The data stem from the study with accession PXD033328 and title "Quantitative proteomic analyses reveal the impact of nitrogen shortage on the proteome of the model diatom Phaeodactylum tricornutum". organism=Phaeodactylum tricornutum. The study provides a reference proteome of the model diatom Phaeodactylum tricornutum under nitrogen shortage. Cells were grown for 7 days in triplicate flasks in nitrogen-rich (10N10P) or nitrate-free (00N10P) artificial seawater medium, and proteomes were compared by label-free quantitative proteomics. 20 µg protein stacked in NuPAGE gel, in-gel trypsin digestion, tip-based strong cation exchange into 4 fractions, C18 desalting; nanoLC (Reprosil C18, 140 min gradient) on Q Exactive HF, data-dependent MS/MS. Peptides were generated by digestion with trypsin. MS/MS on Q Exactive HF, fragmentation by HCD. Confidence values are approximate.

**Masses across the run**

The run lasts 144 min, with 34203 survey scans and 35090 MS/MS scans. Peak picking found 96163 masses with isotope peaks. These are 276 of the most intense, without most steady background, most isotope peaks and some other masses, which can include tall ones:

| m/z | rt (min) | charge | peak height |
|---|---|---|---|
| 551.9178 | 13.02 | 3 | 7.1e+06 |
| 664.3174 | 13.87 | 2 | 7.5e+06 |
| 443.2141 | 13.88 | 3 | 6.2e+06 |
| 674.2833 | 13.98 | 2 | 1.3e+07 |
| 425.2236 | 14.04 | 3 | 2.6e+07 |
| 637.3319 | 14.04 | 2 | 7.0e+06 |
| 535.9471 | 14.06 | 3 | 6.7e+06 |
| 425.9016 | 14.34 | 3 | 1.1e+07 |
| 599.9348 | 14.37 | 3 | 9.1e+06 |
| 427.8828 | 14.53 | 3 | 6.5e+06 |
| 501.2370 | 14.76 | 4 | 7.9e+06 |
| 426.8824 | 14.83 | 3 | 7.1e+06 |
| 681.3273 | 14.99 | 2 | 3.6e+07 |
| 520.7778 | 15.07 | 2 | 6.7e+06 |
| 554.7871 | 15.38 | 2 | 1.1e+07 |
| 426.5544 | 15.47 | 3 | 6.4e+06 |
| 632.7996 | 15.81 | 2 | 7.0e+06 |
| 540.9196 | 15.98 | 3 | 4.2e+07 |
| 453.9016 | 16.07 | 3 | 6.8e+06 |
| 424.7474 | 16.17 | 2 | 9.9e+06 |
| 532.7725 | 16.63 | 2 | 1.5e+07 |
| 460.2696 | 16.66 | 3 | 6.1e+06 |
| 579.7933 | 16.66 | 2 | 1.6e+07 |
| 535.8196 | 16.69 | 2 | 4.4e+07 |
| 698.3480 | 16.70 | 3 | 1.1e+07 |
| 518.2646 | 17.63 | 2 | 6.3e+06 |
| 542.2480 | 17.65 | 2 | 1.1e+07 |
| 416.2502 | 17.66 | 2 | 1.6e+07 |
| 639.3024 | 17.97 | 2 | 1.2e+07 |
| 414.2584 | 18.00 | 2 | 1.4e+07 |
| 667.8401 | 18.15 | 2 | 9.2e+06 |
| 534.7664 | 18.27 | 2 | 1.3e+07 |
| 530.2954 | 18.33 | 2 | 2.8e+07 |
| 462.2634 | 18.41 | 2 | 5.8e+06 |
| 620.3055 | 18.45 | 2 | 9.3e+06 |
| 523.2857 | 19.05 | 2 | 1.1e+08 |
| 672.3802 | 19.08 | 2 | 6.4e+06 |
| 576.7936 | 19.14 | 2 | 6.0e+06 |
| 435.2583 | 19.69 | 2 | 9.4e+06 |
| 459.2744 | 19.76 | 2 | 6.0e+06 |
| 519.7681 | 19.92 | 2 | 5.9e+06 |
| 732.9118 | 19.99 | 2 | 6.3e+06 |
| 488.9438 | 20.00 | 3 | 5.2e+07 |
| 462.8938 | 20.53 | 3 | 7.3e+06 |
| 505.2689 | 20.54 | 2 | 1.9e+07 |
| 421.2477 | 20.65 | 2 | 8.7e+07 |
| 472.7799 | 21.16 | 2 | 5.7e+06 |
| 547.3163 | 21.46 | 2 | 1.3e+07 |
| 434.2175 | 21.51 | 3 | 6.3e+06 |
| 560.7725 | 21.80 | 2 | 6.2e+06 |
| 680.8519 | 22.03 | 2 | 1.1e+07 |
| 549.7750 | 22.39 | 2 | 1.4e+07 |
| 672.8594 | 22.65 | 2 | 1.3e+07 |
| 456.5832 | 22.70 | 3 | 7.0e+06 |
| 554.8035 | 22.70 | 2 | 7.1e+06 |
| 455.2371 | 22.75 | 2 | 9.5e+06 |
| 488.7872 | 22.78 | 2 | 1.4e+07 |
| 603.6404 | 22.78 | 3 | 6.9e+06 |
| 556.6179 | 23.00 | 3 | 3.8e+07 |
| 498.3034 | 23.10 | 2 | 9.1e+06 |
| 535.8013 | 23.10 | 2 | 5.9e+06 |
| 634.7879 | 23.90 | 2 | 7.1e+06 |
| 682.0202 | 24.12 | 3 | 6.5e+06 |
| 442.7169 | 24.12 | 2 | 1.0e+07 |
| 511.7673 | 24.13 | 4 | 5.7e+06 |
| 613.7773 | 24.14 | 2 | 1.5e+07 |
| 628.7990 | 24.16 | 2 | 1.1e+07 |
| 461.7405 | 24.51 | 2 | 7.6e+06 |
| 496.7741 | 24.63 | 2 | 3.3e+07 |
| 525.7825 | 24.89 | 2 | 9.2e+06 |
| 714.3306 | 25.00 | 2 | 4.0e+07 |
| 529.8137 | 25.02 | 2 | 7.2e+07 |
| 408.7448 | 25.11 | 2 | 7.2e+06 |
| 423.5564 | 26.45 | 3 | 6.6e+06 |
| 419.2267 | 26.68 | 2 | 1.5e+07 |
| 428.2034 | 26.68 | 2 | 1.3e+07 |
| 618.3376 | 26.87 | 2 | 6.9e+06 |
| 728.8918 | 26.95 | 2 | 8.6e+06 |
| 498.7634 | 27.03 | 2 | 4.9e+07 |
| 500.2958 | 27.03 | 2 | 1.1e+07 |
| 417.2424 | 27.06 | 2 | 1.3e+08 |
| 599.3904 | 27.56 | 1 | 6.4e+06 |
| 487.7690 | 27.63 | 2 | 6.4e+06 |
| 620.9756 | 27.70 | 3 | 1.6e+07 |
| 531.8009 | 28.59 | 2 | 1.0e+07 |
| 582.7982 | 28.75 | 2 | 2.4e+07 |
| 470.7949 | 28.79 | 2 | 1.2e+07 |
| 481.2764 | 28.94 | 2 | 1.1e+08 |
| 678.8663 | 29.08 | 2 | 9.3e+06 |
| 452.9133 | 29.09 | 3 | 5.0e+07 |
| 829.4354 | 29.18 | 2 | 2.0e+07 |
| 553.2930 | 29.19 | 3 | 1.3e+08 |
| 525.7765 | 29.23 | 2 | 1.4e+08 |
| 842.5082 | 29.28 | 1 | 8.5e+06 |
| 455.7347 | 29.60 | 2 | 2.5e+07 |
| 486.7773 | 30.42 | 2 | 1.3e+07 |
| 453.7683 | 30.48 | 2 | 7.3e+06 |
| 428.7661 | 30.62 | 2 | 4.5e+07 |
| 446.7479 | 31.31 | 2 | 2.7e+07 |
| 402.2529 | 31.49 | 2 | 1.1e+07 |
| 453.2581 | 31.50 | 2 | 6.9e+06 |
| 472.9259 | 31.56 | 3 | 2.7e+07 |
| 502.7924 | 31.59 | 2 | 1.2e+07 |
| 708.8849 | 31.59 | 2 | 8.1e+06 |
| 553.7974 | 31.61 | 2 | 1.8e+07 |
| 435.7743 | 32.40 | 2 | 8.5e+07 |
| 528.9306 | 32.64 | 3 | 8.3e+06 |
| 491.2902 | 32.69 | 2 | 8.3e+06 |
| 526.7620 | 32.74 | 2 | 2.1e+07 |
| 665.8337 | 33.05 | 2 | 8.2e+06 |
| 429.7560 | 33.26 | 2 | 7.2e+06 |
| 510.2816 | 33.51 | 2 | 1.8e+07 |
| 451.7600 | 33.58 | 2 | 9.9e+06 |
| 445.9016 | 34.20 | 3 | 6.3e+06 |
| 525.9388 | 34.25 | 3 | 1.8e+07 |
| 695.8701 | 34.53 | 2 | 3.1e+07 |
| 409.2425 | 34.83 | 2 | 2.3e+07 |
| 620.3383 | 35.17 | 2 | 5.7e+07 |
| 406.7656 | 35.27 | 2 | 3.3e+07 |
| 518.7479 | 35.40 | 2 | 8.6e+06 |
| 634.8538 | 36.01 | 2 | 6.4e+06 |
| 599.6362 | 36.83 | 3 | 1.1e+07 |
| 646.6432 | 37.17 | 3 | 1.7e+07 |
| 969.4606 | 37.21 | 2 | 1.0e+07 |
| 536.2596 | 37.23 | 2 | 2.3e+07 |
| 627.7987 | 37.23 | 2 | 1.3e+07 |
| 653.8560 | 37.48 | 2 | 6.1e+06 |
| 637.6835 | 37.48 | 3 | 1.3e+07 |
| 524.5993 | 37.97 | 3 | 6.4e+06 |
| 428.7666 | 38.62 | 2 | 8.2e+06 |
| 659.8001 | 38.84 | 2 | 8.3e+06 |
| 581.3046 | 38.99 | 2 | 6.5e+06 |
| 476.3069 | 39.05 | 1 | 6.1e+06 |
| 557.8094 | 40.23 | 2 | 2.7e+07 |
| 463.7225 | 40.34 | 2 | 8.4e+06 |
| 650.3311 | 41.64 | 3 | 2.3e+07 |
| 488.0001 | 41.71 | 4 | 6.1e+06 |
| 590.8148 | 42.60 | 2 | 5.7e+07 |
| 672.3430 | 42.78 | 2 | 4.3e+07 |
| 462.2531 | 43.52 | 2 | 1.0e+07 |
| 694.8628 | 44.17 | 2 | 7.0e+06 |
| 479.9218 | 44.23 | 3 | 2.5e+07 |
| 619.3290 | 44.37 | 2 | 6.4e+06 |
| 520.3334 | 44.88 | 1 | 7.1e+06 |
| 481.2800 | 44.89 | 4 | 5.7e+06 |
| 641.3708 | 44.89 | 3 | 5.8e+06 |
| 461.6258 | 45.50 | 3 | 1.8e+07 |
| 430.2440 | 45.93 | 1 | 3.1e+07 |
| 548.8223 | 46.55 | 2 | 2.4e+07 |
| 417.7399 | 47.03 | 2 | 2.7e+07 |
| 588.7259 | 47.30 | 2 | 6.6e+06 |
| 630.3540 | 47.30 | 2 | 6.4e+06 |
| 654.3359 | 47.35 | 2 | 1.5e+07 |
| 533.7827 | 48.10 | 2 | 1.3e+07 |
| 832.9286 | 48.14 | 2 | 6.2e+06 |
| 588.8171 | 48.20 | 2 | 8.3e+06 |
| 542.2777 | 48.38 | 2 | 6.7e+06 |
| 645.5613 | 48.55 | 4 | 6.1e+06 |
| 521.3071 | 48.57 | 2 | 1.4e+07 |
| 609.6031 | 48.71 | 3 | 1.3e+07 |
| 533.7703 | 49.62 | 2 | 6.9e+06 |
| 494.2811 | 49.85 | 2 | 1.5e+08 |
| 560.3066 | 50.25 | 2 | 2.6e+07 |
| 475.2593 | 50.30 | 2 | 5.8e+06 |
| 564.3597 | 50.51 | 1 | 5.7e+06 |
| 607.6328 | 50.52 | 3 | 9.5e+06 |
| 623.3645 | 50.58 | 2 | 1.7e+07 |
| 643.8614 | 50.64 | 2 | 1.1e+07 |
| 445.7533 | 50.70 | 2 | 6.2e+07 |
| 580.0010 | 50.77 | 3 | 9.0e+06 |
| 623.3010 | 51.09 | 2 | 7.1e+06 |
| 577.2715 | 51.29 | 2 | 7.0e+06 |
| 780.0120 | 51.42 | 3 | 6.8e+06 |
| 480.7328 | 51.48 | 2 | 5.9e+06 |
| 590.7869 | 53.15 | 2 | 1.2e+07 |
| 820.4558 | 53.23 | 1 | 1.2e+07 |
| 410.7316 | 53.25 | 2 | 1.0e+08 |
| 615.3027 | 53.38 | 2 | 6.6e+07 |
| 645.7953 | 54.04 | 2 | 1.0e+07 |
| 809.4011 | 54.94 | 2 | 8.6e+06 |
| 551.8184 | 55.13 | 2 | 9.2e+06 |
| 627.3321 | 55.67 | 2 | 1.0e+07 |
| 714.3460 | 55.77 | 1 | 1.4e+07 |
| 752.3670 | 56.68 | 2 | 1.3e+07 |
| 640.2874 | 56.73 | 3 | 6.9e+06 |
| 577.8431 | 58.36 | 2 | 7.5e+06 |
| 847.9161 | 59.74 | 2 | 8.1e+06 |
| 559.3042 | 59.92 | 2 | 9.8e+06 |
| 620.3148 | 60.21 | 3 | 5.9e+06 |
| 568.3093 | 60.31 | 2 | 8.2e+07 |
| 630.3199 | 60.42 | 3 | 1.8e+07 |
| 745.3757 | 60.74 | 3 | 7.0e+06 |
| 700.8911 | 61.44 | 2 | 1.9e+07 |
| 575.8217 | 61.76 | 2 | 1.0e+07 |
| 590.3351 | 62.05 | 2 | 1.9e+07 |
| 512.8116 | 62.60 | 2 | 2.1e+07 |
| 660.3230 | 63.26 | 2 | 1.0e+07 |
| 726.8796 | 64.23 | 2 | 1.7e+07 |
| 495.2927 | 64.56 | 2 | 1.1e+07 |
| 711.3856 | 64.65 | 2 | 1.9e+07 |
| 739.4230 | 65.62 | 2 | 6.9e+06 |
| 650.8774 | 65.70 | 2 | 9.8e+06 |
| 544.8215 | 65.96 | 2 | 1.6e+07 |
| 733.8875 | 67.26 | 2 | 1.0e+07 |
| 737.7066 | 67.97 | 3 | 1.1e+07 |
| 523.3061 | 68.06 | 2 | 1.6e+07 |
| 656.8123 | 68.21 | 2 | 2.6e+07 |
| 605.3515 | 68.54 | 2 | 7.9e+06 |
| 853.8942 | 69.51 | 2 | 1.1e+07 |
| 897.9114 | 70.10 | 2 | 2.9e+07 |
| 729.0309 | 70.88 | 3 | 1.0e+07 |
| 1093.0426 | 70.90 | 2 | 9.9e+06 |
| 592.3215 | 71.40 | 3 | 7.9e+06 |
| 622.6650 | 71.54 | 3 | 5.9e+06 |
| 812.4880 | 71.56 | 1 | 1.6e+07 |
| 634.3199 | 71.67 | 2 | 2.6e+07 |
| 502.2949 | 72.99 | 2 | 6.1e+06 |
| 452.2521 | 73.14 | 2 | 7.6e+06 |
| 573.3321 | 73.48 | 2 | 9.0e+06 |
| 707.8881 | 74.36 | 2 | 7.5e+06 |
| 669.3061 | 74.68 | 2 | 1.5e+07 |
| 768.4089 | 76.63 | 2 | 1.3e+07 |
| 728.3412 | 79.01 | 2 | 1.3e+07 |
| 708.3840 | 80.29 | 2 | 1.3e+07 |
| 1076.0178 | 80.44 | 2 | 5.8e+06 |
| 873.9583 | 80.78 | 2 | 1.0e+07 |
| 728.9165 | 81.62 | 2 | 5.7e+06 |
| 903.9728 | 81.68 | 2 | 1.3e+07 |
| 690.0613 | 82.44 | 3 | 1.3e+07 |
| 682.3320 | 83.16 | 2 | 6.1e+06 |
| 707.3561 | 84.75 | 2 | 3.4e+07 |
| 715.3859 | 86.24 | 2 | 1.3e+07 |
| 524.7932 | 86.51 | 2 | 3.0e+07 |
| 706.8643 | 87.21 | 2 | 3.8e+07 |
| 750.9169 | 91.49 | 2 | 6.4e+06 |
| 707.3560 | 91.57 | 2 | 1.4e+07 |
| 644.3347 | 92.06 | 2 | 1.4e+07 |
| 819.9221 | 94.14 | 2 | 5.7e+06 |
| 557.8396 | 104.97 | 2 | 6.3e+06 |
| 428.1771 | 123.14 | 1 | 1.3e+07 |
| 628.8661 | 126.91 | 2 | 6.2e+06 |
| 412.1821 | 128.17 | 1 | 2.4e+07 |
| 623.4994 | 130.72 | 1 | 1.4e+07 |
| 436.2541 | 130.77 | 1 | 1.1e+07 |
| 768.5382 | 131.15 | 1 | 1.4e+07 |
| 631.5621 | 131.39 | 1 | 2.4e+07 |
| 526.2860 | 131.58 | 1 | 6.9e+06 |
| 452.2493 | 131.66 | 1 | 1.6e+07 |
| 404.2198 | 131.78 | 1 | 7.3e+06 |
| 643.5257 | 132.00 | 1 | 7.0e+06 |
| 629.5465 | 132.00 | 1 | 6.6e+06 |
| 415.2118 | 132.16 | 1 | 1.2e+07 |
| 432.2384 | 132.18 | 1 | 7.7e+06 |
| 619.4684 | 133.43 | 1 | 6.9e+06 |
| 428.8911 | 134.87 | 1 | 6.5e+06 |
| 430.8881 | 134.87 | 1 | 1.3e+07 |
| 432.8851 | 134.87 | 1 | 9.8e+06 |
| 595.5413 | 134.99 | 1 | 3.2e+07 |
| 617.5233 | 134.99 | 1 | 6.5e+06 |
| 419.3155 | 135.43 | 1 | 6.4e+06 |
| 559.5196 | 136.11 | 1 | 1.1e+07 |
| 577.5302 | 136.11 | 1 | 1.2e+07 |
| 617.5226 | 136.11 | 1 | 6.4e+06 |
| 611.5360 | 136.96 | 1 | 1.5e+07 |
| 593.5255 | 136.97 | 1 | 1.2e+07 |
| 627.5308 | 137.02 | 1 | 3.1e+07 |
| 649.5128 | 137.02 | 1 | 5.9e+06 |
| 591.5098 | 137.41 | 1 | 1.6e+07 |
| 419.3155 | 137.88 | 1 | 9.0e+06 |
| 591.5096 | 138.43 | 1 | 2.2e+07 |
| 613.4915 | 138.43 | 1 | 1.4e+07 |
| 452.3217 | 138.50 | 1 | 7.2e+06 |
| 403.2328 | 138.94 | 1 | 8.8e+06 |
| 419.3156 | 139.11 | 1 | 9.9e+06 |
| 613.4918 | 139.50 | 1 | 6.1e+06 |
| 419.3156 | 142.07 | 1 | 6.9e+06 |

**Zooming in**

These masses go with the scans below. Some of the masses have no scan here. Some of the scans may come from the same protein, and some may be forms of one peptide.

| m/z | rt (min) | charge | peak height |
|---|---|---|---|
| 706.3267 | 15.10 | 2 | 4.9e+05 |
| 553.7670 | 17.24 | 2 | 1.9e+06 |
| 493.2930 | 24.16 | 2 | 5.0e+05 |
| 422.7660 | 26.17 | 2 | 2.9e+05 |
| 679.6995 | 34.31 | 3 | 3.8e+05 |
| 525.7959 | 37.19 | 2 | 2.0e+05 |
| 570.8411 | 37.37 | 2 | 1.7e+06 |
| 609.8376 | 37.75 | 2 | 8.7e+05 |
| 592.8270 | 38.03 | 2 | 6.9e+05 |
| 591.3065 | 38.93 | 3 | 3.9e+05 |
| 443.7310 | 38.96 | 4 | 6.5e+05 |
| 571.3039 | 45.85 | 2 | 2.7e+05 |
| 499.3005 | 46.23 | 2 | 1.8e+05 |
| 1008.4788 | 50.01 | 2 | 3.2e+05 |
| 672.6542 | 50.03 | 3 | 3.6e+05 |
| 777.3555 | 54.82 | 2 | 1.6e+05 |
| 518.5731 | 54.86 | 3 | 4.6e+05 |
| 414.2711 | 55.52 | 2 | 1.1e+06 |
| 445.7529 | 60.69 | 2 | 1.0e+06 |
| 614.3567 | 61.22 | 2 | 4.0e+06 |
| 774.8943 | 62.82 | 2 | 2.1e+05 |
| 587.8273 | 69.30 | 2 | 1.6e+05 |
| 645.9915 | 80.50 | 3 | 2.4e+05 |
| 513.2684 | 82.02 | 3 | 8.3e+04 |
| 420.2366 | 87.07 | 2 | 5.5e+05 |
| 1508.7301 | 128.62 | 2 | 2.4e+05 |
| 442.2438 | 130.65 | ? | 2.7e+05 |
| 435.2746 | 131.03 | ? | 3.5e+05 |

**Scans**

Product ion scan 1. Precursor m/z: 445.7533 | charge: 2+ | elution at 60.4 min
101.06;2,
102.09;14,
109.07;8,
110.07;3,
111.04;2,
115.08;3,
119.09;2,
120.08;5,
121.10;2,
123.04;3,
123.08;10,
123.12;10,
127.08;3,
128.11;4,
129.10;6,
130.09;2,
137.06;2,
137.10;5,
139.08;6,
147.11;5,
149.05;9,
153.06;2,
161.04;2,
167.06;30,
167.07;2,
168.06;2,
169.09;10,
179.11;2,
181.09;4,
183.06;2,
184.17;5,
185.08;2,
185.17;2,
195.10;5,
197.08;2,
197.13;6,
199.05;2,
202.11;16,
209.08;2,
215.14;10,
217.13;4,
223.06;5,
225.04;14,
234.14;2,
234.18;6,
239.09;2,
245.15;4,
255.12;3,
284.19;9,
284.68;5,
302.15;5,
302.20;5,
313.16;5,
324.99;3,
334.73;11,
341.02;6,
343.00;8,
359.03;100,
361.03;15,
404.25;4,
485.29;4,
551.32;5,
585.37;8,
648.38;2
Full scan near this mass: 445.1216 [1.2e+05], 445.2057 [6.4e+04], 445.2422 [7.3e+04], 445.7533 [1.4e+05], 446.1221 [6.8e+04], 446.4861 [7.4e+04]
Likeliest peptide: ELPFGLSK
Reliability: 0.90
Fragment ions: imm. F at 120.08, y(1)-H2O at 129.10, y(1)-NH3 at 130.09, y(1) at 147.11, a(2) at 215.14, y(2) at 234.14, y(4) at 404.25, y(5) at 551.32, y(6) at 648.38

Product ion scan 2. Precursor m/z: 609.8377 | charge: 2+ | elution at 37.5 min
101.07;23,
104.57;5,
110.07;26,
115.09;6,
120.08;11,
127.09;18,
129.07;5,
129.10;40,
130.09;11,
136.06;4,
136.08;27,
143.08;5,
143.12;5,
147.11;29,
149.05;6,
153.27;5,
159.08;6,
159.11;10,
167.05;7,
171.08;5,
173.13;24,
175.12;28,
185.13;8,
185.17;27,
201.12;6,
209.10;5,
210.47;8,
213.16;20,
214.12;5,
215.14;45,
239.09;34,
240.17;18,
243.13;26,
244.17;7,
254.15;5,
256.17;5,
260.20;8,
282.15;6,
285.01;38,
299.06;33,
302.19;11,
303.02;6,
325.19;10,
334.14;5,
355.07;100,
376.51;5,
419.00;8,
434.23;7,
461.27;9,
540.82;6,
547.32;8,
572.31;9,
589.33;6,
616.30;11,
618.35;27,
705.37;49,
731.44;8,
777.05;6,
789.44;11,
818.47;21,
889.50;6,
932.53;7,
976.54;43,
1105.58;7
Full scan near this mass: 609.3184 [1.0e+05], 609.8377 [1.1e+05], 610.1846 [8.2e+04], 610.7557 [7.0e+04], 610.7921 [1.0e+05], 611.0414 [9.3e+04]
Likeliest peptide: LESASLAITTGR
Reliability: 0.99
Fragment ions: y(1) at 175.12, a(2) at 215.14, b(2) at 243.13, y(4) at 434.23, y(5) at 547.32, y(6) at 618.35, y(7) at 731.44, y(8) at 818.47, y(9) at 889.50, y(10) at 976.54, y(11) at 1105.58

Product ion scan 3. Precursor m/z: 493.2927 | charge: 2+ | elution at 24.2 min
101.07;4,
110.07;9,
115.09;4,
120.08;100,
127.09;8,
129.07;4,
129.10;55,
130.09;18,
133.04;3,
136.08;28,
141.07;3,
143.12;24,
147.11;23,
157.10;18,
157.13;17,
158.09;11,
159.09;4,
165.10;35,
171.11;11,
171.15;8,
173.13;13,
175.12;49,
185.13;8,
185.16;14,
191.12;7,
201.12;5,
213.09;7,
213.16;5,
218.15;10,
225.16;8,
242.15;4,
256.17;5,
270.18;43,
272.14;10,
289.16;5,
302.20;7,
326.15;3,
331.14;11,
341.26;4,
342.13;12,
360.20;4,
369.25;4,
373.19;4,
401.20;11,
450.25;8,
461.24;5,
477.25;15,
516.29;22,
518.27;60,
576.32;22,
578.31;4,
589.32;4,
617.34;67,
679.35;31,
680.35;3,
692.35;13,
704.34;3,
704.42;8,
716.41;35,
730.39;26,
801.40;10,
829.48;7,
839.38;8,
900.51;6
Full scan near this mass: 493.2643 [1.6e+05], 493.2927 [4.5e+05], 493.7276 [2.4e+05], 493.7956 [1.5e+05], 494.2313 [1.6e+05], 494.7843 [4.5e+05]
Likeliest peptide: GVIVVGATNR
Reliability: 0.99
Fragment ions: a(2) at 129.10, b(2) at 157.10, y(1)-NH3 at 158.09, y(1) at 175.12, int VVG at 256.17, b(3) at 270.18, y(2)-NH3 at 272.14, y(2) at 289.16, a(4) at 341.26, b(4) at 369.25, y(3)-NH3 at 373.19, y(4) at 461.24, y(5) at 518.27, y(6) at 617.34, y(7) at 716.41, y(8) at 829.48

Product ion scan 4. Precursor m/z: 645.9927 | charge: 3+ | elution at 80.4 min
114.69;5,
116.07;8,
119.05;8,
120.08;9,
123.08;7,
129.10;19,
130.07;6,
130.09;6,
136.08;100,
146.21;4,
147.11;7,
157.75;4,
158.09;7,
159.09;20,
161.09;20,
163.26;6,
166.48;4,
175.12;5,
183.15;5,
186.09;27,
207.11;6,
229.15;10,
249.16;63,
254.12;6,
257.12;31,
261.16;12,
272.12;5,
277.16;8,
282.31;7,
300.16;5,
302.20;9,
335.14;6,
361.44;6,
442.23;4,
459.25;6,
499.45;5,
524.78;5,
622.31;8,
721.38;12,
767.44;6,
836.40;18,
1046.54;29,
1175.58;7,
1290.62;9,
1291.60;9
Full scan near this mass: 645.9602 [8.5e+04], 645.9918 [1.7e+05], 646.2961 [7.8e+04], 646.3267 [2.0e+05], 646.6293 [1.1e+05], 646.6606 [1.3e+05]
Likeliest peptide: YIANAIDEPLDVYHFR
Reliability: 0.99
Fragment ions: imm. F at 120.08, imm. Y at 136.08, y(1)-NH3 at 158.09, y(1) at 175.12, int AN at 186.09, a(2) at 249.16, int ANA at 257.12, b(2) at 277.16, int AID at 300.16, y(3)-NH3 at 442.23, y(3) at 459.25, y(4) at 622.31, y(5) at 721.38, y(6) at 836.40, y(8) at 1046.54, y(9) at 1175.58, y(10) at 1290.62

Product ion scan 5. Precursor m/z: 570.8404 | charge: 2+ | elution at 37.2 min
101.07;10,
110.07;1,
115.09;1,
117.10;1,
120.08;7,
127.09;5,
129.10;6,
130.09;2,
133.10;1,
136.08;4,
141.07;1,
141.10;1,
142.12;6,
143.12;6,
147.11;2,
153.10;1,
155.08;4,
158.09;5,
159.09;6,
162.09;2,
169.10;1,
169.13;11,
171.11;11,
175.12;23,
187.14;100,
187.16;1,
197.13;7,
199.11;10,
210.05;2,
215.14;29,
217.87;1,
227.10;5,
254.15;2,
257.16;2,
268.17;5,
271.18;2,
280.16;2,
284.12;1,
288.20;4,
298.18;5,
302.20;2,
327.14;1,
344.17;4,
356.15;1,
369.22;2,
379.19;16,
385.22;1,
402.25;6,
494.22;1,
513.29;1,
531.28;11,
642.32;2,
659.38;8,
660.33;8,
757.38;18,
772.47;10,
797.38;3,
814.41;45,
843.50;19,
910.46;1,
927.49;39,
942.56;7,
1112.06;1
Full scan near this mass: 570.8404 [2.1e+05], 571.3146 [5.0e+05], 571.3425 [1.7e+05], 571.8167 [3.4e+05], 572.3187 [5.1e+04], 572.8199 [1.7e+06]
Likeliest peptide: LPSAKLDAAVR
Reliability: 0.90
Fragment ions: y(1)-NH3 at 158.09, y(1) at 175.12, y(2)-NH3 at 257.16, b(3)-H2O at 280.16, b(3) at 298.18, b(4) at 369.22, y(5)-H2O at 513.29, y(5) at 531.28, y(7) at 772.47, y(8) at 843.50

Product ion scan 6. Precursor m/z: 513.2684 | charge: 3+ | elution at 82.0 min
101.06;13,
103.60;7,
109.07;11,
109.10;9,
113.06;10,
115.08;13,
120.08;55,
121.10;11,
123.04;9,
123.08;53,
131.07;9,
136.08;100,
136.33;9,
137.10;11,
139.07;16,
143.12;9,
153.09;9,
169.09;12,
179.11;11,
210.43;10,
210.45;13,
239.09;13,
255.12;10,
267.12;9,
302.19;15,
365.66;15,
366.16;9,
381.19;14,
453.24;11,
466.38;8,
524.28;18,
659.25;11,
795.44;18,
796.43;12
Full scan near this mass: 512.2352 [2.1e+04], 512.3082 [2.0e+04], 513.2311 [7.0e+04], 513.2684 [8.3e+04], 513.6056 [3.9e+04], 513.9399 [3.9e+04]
Likeliest peptide: no peptide assigned

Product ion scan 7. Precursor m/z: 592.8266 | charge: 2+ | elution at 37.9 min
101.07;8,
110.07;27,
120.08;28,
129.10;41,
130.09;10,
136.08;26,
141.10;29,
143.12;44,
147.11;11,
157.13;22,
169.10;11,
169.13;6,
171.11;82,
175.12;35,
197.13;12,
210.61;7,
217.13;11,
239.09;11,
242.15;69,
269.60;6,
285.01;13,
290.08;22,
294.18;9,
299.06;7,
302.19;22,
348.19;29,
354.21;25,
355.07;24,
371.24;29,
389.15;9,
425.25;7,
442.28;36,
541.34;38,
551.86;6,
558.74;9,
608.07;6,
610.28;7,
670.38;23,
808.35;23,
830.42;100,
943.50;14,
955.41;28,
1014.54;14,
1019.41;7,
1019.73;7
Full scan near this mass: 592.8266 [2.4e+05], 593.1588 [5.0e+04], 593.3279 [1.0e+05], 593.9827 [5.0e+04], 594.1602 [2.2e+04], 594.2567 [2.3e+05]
Likeliest peptide: VAAIC[+57.0215]EVAPVR
Reliability: 0.99
Fragment ions: int AP-CO at 141.10, a(2) at 143.12, int AP at 169.10, int PV-CO at 169.13, b(2) at 171.11, y(1) at 175.12, int PV at 197.13, b(3) at 242.15, int C[+57.0215]E at 290.08, y(3)-NH3 at 354.21, y(3) at 371.24, int C[+57.0215]EV at 389.15, y(4)-NH3 at 425.25, y(4) at 442.28, y(5) at 541.34, y(6) at 670.38, y(7) at 830.42, y(8) at 943.50, y(9) at 1014.54

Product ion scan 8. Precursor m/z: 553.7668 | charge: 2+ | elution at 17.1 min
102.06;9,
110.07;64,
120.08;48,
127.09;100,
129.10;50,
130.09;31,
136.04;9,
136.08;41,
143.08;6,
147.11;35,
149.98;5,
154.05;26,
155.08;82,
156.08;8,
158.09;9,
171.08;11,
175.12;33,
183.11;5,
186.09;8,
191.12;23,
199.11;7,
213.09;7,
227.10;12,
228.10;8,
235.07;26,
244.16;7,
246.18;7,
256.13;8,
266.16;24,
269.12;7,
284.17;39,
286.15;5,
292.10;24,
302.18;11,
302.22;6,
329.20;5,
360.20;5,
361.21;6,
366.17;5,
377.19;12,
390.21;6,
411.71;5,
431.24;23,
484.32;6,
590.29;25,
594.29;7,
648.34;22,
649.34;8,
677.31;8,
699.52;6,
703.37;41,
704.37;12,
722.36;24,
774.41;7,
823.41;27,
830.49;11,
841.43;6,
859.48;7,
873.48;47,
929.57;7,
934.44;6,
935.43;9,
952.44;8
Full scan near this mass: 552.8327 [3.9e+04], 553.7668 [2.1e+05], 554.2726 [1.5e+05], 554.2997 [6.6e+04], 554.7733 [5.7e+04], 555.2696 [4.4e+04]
Likeliest peptide: GPETGAYFHK
Reliability: 0.99
Fragment ions: imm. E at 102.06, imm. H at 110.07, imm. F at 120.08, a(2) at 127.09, y(1)-H2O at 129.10, y(1)-NH3 at 130.09, imm. Y at 136.08, y(1) at 147.11, b(2) at 155.08, int PE-CO at 199.11, int PE at 227.10, a(3) at 256.13, y(2)-H2O at 266.16, y(2) at 284.17, y(3) at 431.24, y(4) at 594.29, y(6) at 722.36, y(7) at 823.41, y(8)-H2O at 934.44, y(8)-NH3 at 935.43, y(8) at 952.44

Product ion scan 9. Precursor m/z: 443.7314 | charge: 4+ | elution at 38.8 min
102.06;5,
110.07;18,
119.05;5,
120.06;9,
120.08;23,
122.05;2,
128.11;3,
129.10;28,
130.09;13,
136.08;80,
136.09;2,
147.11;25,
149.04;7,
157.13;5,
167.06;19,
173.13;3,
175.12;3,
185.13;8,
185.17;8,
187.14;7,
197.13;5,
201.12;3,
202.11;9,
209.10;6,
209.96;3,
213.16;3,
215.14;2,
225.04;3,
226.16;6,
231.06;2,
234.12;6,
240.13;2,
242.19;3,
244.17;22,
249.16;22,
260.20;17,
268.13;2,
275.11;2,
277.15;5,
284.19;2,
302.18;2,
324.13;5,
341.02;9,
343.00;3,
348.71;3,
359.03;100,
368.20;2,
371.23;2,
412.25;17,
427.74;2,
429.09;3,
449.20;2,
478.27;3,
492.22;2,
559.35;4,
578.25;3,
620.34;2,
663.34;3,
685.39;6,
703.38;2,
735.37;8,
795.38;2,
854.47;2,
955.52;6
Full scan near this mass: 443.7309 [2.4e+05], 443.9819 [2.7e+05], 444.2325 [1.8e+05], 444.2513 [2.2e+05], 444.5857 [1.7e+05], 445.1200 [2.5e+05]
Likeliest peptide: LKEYEINFDAHPAPK
Reliability: 0.99
Fragment ions: imm. E at 102.06, imm. H at 110.07, imm. F at 120.08, y(1)-H2O at 129.10, y(1)-NH3 at 130.09, imm. Y at 136.08, y(1) at 147.11, y(2)-H2O at 226.16, b(2) at 242.19, y(2) at 244.17, int DAH at 324.13, y(7)(2+) at 368.20, b(3) at 371.23, y(4) at 412.25, y(6) at 620.34, b(5) at 663.34, y(7) at 735.37

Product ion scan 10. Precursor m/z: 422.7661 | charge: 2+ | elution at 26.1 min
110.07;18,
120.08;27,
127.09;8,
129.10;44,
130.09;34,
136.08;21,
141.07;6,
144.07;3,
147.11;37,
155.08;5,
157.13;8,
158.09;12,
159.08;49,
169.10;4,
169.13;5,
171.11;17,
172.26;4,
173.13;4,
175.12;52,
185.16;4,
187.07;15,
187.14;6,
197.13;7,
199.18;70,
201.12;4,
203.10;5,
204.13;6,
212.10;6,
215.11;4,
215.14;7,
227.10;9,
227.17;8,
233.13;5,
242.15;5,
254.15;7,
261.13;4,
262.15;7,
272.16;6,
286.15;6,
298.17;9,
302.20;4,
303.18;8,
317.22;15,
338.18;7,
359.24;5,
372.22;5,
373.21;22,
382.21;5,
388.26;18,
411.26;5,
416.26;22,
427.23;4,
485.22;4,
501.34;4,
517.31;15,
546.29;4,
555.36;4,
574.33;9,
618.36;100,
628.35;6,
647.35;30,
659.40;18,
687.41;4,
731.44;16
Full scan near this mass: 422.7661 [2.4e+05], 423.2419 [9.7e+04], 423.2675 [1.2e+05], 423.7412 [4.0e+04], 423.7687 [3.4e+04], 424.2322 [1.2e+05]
Likeliest peptide: IITTLAGR
Reliability: 0.99
Fragment ions: y(1)-NH3 at 158.09, y(1) at 175.12, a(2) at 199.18, y(2)-NH3 at 215.11, b(2) at 227.17, int LAG at 242.15, y(3)-NH3 at 286.15, y(3) at 303.18, b(4)-H2O at 411.26, y(4) at 416.26, y(5) at 517.31, y(6) at 618.36, y(7) at 731.44

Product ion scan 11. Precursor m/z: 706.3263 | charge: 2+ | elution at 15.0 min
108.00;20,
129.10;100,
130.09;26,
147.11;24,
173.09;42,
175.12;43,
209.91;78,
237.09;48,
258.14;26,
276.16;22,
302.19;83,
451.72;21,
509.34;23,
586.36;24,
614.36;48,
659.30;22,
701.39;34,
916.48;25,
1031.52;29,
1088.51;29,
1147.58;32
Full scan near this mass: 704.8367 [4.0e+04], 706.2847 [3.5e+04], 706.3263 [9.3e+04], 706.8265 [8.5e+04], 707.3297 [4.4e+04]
Likeliest peptide: RGSVTLSSQDGSM[+15.9949]A
Reliability: 0.90
Fragment ions: y(2)-CH4SO at 173.09, y(2) at 237.09, a(6) at 586.36, b(6) at 614.36, b(7) at 701.39, b(9) at 916.48, b(10) at 1031.52, b(11) at 1088.51

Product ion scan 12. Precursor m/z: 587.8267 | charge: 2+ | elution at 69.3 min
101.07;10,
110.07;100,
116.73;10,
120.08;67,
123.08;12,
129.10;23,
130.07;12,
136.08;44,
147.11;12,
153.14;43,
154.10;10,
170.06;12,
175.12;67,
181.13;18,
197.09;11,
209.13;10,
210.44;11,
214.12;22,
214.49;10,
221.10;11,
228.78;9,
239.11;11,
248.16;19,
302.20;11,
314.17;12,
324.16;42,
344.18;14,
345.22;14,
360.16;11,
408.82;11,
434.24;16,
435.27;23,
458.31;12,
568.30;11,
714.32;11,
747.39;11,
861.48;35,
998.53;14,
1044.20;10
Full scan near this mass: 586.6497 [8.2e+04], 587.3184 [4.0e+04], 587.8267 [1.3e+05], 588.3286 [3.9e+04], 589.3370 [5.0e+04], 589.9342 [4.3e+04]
Likeliest peptide: VNTLEAIWTK
Reliability: 0.85
Fragment ions: y(1)-H2O at 129.10, y(1) at 147.11, b(2)-NH3 at 197.09, b(2) at 214.12, y(2) at 248.16, y(3) at 434.24

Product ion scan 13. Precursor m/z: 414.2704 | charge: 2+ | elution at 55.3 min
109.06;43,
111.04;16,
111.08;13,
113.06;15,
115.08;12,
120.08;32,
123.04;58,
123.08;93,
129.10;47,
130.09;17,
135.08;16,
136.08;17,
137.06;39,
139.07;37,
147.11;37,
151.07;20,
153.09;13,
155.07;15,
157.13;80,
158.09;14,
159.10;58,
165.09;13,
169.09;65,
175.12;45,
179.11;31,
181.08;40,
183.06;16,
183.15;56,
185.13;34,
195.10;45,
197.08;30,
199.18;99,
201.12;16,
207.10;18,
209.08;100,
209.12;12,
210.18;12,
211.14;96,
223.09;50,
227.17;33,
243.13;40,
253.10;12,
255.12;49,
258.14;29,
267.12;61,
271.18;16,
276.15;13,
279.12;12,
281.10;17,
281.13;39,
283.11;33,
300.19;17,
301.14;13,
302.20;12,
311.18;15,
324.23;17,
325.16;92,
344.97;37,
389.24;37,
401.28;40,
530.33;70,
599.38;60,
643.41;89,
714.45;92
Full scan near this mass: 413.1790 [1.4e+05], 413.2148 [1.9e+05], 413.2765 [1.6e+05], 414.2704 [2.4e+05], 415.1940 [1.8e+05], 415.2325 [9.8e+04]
Likeliest peptide: IAIEIIR
Reliability: 0.90
Fragment ions: a(2) at 157.13, y(1)-NH3 at 158.09, y(1) at 175.12, b(2) at 185.13, y(2)-NH3 at 271.18, y(3) at 401.28, y(4) at 530.33, y(5) at 643.41, y(6) at 714.45

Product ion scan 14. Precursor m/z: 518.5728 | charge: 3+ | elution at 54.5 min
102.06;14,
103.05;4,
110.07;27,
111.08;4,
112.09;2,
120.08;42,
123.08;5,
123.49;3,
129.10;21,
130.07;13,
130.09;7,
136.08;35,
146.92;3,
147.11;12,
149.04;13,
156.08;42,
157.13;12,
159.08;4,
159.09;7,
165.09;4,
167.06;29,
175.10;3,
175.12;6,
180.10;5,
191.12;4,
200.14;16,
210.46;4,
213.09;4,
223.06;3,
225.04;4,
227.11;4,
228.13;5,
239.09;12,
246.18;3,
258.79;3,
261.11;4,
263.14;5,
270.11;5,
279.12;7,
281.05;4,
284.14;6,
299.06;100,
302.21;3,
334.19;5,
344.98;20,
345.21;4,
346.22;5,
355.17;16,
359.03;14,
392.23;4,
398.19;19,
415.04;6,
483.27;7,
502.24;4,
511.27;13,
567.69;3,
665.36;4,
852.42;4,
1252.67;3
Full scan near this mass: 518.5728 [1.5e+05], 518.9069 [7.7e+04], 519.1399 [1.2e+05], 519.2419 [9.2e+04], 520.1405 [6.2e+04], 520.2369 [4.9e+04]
Likeliest peptide: M[+15.9949]LHIPDEEAFAGAH
Reliability: 0.99
Fragment ions: imm. E at 102.06, imm. H at 110.07, imm. F at 120.08, y(1) at 156.08, y(2) at 227.11, y(3) at 284.14, b(3)-CH4SO at 334.19, y(4) at 355.17, b(3) at 398.19, a(4) at 483.27, y(5) at 502.24, b(4) at 511.27

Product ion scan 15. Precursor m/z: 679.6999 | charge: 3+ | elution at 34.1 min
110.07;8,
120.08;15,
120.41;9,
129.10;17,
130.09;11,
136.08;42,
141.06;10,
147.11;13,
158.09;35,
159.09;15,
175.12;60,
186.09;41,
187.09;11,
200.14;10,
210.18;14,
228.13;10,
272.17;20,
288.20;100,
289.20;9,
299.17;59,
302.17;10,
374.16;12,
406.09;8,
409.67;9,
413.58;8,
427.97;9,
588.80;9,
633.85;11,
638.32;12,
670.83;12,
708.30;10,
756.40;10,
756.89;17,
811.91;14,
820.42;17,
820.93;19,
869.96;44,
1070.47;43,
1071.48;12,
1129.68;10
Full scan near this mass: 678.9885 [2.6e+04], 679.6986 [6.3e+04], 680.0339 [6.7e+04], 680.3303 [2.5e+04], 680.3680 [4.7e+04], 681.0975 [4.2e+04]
Likeliest peptide: NAIVQASSPELGNRPQSIR
Reliability: 0.90
Fragment ions: a(2) at 158.09, y(1) at 175.12, b(2) at 186.09, b(2) isotope at 187.09, int VQ at 228.13, y(2) at 288.20, b(3) at 299.17, y(11)(2+) at 633.85, y(14)(2+) at 756.40, y(14)(2+) isotope at 756.89, y(15)-NH3(2+) at 811.91, y(15)(2+) at 820.42, y(15)(2+) isotope at 820.93, y(16)(2+) at 869.96

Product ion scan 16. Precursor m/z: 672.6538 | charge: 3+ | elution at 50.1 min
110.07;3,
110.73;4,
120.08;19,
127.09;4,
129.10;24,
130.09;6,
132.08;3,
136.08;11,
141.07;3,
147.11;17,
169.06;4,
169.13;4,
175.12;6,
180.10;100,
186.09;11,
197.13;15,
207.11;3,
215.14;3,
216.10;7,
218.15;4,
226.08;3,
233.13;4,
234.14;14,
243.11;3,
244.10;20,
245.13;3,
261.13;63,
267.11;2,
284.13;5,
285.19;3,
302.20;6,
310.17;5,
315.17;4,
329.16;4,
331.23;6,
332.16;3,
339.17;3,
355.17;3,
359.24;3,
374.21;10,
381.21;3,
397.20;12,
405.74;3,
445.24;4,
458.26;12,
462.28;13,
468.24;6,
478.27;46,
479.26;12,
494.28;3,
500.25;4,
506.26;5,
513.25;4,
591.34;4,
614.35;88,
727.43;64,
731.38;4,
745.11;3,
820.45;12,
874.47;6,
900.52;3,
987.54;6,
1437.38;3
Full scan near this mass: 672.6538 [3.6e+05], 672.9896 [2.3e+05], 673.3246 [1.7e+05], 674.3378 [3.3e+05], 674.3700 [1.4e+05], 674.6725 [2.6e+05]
Likeliest peptide: ANTNVYANM[+15.9949]NSGATLPFSK
Reliability: 0.90
Fragment ions: imm. F at 120.08, y(1)-H2O at 129.10, y(1)-NH3 at 130.09, imm. Y at 136.08, y(1) at 147.11, b(2)-NH3 at 169.06, b(2) at 186.09, int SGA at 216.10, y(2) at 234.14, int TNV at 315.17, int PFS at 332.16, y(3) at 381.21, y(9)-H2O(2+) at 445.24, y(4) at 478.27, b(5) at 500.25, y(5) at 591.34, y(8) at 820.45

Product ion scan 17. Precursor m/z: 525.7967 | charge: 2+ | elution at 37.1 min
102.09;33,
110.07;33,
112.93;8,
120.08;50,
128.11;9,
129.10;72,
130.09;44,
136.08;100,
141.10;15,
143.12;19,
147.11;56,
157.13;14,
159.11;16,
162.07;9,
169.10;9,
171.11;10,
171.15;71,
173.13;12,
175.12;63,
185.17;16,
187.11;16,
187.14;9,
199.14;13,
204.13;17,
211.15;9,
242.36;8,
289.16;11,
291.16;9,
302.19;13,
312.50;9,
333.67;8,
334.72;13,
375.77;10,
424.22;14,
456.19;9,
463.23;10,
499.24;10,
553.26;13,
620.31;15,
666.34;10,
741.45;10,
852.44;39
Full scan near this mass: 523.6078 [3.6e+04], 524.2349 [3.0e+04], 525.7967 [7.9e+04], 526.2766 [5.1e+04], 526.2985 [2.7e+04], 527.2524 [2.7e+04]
Likeliest peptide: VVSVLEGGYK
Reliability: 0.99
Fragment ions: y(1)-H2O at 129.10, y(1)-NH3 at 130.09, imm. Y at 136.08, y(1) at 147.11, a(2) at 171.15, b(2) at 199.14, y(6)(2+) at 333.67, y(4) at 424.22, y(5) at 553.26, y(6) at 666.34, y(8) at 852.44

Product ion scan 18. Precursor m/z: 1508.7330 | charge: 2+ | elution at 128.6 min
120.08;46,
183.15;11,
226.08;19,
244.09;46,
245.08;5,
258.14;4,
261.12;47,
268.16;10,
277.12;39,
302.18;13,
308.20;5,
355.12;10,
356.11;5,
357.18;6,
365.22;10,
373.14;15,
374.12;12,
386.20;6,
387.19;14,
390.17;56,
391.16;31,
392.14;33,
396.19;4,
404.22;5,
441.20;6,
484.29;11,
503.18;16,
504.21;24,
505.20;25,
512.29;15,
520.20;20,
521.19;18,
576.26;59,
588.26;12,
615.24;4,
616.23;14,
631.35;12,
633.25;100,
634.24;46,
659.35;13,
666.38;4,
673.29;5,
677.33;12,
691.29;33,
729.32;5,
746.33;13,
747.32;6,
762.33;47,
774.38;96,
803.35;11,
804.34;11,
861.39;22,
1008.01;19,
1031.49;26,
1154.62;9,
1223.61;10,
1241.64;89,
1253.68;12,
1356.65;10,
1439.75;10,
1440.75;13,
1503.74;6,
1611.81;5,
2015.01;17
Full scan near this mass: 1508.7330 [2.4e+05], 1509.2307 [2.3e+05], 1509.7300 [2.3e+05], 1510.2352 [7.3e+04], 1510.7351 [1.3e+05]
Likeliest peptide: unassigned

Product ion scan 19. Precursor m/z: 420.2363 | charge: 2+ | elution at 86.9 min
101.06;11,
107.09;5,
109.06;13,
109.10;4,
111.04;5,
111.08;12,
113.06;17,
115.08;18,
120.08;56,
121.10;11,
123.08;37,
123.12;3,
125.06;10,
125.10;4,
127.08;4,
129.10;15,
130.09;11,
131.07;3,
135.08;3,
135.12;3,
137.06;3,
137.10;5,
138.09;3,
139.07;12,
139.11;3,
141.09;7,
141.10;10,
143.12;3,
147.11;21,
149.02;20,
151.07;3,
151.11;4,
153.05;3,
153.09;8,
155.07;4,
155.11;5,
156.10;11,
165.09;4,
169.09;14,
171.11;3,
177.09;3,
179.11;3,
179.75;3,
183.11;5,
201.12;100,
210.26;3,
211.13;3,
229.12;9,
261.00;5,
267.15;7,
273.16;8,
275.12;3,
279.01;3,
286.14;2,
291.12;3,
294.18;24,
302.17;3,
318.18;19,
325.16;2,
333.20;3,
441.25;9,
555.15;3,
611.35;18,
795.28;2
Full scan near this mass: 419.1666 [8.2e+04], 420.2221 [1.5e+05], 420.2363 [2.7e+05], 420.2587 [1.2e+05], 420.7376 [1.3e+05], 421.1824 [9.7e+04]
Likeliest peptide: DLGLFFK
Reliability: 0.95
Fragment ions: imm. F at 120.08, y(1)-H2O at 129.10, y(1)-NH3 at 130.09, y(1) at 147.11, a(2) at 201.12, b(2) at 229.12, b(3) at 286.14, y(2) at 294.18, int GLF at 318.18, y(3) at 441.25, y(5) at 611.35

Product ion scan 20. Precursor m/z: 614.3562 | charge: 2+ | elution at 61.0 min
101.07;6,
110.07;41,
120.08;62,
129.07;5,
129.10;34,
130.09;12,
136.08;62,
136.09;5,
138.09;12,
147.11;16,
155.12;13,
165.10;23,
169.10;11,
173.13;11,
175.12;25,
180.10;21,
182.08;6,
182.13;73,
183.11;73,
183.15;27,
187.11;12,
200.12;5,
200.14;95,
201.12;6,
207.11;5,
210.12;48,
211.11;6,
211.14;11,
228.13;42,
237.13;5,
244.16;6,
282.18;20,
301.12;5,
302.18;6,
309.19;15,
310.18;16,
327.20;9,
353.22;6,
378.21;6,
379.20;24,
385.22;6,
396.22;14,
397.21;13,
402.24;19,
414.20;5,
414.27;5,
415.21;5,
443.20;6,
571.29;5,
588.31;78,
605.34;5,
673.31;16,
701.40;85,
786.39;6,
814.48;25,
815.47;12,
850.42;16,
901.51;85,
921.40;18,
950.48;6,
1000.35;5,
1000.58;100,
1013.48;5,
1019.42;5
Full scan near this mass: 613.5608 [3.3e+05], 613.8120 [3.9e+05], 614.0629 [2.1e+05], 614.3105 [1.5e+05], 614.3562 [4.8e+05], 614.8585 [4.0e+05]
Likeliest peptide: QVVSILGENIR
Reliability: 0.99
Fragment ions: a(1) at 101.07, int VS-H2O at 169.10, int SI-CO at 173.13, y(1) at 175.12, int SI-H2O at 183.11, int VS at 187.11, a(2) at 200.14, int SI at 201.12, b(2)-H2O at 210.12, b(2)-NH3 at 211.11, b(2) at 228.13, b(3)-H2O at 309.19, b(3)-NH3 at 310.18, b(3) at 327.20, y(3)-NH3 at 385.22, b(4)-H2O at 396.22, b(4)-NH3 at 397.21, y(3) at 402.24, int LGEN at 414.20, y(5) at 588.31, p-H2O(2+) at 605.34, y(6) at 701.40, y(7) at 814.48, y(8) at 901.51, y(9) at 1000.58

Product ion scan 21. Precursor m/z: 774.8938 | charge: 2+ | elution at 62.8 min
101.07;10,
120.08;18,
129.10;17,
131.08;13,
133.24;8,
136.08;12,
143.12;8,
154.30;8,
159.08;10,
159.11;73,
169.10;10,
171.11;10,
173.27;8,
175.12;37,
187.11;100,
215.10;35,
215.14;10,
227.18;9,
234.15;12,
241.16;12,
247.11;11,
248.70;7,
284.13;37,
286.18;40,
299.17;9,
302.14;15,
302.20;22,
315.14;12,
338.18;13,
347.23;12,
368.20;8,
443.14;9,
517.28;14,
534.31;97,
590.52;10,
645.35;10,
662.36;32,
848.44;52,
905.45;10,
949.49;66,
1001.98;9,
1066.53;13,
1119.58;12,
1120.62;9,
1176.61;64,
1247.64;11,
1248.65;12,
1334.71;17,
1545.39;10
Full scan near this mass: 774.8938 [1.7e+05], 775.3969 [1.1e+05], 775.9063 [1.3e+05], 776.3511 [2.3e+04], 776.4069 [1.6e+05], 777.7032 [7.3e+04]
Likeliest peptide: VDSAGGLTWQPVYR
Reliability: 0.99
Fragment ions: imm. Q at 101.07, int SA-CO at 131.08, imm. Y at 136.08, int GL-CO at 143.12, int SA at 159.08, int GL at 171.11, y(1) at 175.12, a(2) at 187.11, b(2) at 215.10, int LT at 215.14, b(3)-H2O at 284.13, int AGGL at 299.17, b(3) at 302.14, int WQ at 315.14, y(2) at 338.18, y(4)-NH3 at 517.28, y(4) at 534.31, y(5) at 662.36, y(6) at 848.44, y(7) at 949.49, y(9) at 1119.58, y(10) at 1176.61, y(11) at 1247.64, y(11) isotope at 1248.65

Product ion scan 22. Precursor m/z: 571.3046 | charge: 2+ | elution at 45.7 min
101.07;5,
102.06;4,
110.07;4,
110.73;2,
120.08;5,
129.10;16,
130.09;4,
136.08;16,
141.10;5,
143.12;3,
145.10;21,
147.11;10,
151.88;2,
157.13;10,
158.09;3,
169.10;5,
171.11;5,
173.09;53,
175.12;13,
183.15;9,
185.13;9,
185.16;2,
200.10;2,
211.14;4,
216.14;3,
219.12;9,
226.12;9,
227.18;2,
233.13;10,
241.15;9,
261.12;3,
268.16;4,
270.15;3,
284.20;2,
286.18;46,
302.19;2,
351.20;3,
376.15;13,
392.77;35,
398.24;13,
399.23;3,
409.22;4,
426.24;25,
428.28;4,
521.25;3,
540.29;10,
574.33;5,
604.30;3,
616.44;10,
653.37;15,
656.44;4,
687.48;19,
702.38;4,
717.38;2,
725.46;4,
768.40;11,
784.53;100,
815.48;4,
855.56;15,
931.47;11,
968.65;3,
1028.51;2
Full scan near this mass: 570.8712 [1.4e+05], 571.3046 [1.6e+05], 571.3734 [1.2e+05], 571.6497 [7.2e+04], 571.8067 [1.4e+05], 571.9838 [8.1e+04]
Likeliest peptide: LPYDLNPPGR
Reliability: 0.99
Fragment ions: imm. Y at 136.08, y(1)-NH3 at 158.09, y(1) at 175.12, a(2) at 183.15, b(2) at 211.14, y(4)-NH3 at 409.22, y(4) at 426.24, y(5) at 540.29, y(6) at 653.37, y(7) at 768.40, y(8) at 931.47, y(9) at 1028.51

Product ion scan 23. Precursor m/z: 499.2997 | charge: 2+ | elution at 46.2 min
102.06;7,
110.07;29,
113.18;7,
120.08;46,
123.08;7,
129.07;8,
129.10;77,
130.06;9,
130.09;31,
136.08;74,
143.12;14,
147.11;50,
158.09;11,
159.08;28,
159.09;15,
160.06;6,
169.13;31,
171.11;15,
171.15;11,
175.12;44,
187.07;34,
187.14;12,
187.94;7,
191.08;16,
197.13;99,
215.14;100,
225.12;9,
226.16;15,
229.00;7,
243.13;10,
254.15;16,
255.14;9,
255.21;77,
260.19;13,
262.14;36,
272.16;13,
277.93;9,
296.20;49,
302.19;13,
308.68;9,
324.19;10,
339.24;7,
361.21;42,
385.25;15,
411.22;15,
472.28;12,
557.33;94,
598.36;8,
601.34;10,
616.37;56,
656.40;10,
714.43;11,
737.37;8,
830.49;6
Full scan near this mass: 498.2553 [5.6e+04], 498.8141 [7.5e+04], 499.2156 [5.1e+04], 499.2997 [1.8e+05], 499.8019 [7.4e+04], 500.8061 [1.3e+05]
Likeliest peptide: EIVVPVVDK
Reliability: 0.99
Fragment ions: a(1) at 102.06, y(1)-H2O at 129.10, y(1)-NH3 at 130.09, y(1) at 147.11, a(2) at 215.14, b(2)-H2O at 225.12, b(2) at 243.13, y(2) at 262.14, int VVP at 296.20, b(3)-H2O at 324.19, y(3) at 361.21, int PVVD at 411.22, y(5) at 557.33, y(6) at 656.40

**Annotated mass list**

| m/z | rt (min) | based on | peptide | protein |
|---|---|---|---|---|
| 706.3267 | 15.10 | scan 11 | RGSVTLSSQDGSM[+15.9949]A | Uncharacterized protein (B7S406) |
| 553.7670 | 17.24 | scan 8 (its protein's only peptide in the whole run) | GPETGAYFHK | HSF-type DNA-binding domain-containing protein (B7FUK9) (rests on one peptide) |
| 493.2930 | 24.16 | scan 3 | GVIVVGATNR | ftsH |
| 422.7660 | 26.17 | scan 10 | IITTLAGR | ftsH |
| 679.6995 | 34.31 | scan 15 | NAIVQASSPELGNRPQSIR | ftsH |
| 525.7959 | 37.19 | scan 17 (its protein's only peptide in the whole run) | VVSVLEGGYK | Histone deacetylase domain-containing protein (A0A8J9X7D4) (rests on one peptide) |
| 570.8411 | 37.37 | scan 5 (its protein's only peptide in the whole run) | LPSAKLDAAVR | Thioredoxin domain-containing protein (B7G9N6) (rests on one peptide) |
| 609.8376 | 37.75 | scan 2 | LESASLAITTGR | Uncharacterized protein (B7S406) |
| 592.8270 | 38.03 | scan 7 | VAAIC[+57.0215]EVAPVR | Uncharacterized protein (B7G964) |
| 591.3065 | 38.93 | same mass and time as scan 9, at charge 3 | LKEYEINFDAHPAPK | ftsH |
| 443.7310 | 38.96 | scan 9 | LKEYEINFDAHPAPK | ftsH |
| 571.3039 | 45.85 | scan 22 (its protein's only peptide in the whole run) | LPYDLNPPGR | EF-hand domain-containing protein (B7G8H4) (rests on one peptide) |
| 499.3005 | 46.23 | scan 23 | EIVVPVVDK | Uncharacterized protein (B7G964) |
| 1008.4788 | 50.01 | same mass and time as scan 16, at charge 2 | ANTNVYANM[+15.9949]NSGATLPFSK | Uncharacterized protein (B7S406) |
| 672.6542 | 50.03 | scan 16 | ANTNVYANM[+15.9949]NSGATLPFSK | Uncharacterized protein (B7S406) |
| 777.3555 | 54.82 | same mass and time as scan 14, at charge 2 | M[+15.9949]LHIPDEEAFAGAH | Uncharacterized protein (B7G0C7) |
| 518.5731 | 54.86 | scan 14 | M[+15.9949]LHIPDEEAFAGAH | Uncharacterized protein (B7G0C7) |
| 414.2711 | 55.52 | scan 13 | IAIEIIR | ftsH |
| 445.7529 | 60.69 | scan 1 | ELPFGLSK | Uncharacterized protein (B7G0C7) |
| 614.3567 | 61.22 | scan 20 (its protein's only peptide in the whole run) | QVVSILGENIR | tsf (rests on one peptide) |
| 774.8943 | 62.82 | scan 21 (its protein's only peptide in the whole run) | VDSAGGLTWQPVYR | C2 domain-containing protein (B7FQ42) (rests on one peptide) |
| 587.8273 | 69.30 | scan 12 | VNTLEAIWTK | Heat shock protein 90 (A0A8J9X8K3) |
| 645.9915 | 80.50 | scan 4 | YIANAIDEPLDVYHFR | Heat shock protein 90 (A0A8J9X8K3) |
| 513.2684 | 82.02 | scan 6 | no label | - |
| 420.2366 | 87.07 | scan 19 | DLGLFFK | Uncharacterized protein (B7G0C7) |
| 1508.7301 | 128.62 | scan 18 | no label | - |
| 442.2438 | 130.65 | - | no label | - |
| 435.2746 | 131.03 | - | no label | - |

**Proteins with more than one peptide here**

- Scans 1, 14 and 19: 3 peptides of Uncharacterized protein (PHATRDRAFT_46187, B7G0C7). These scans cover residues 115-122 and 235-255 of its 255 residues.
- Scans 2, 11 and 16: 3 peptides of Uncharacterized protein (PHATRDRAFT_bd1649, B7S406). These scans cover residues 237-255, 326-337 and 369-382 of its 382 residues.
- Scans 3, 9, 10, 13 and 15: 5 peptides of ATP-dependent zinc metalloprotease FtsH (ftsH, A0A6B9XNC3). These scans cover residues 74-92, 106-120, 318-327, 493-500 and 580-586 of its 624 residues.
- Scans 4 and 12: 2 peptides of Heat shock protein 90 (PTTT1_LOCUS43166, A0A8J9X8K3). These scans cover residues 309-318 and 334-349 of its 750 residues.
- Scans 7 and 23: 2 peptides of Uncharacterized protein (PHATRDRAFT_22919, B7G964). These scans cover residues 93-103 and 233-241 of its 260 residues.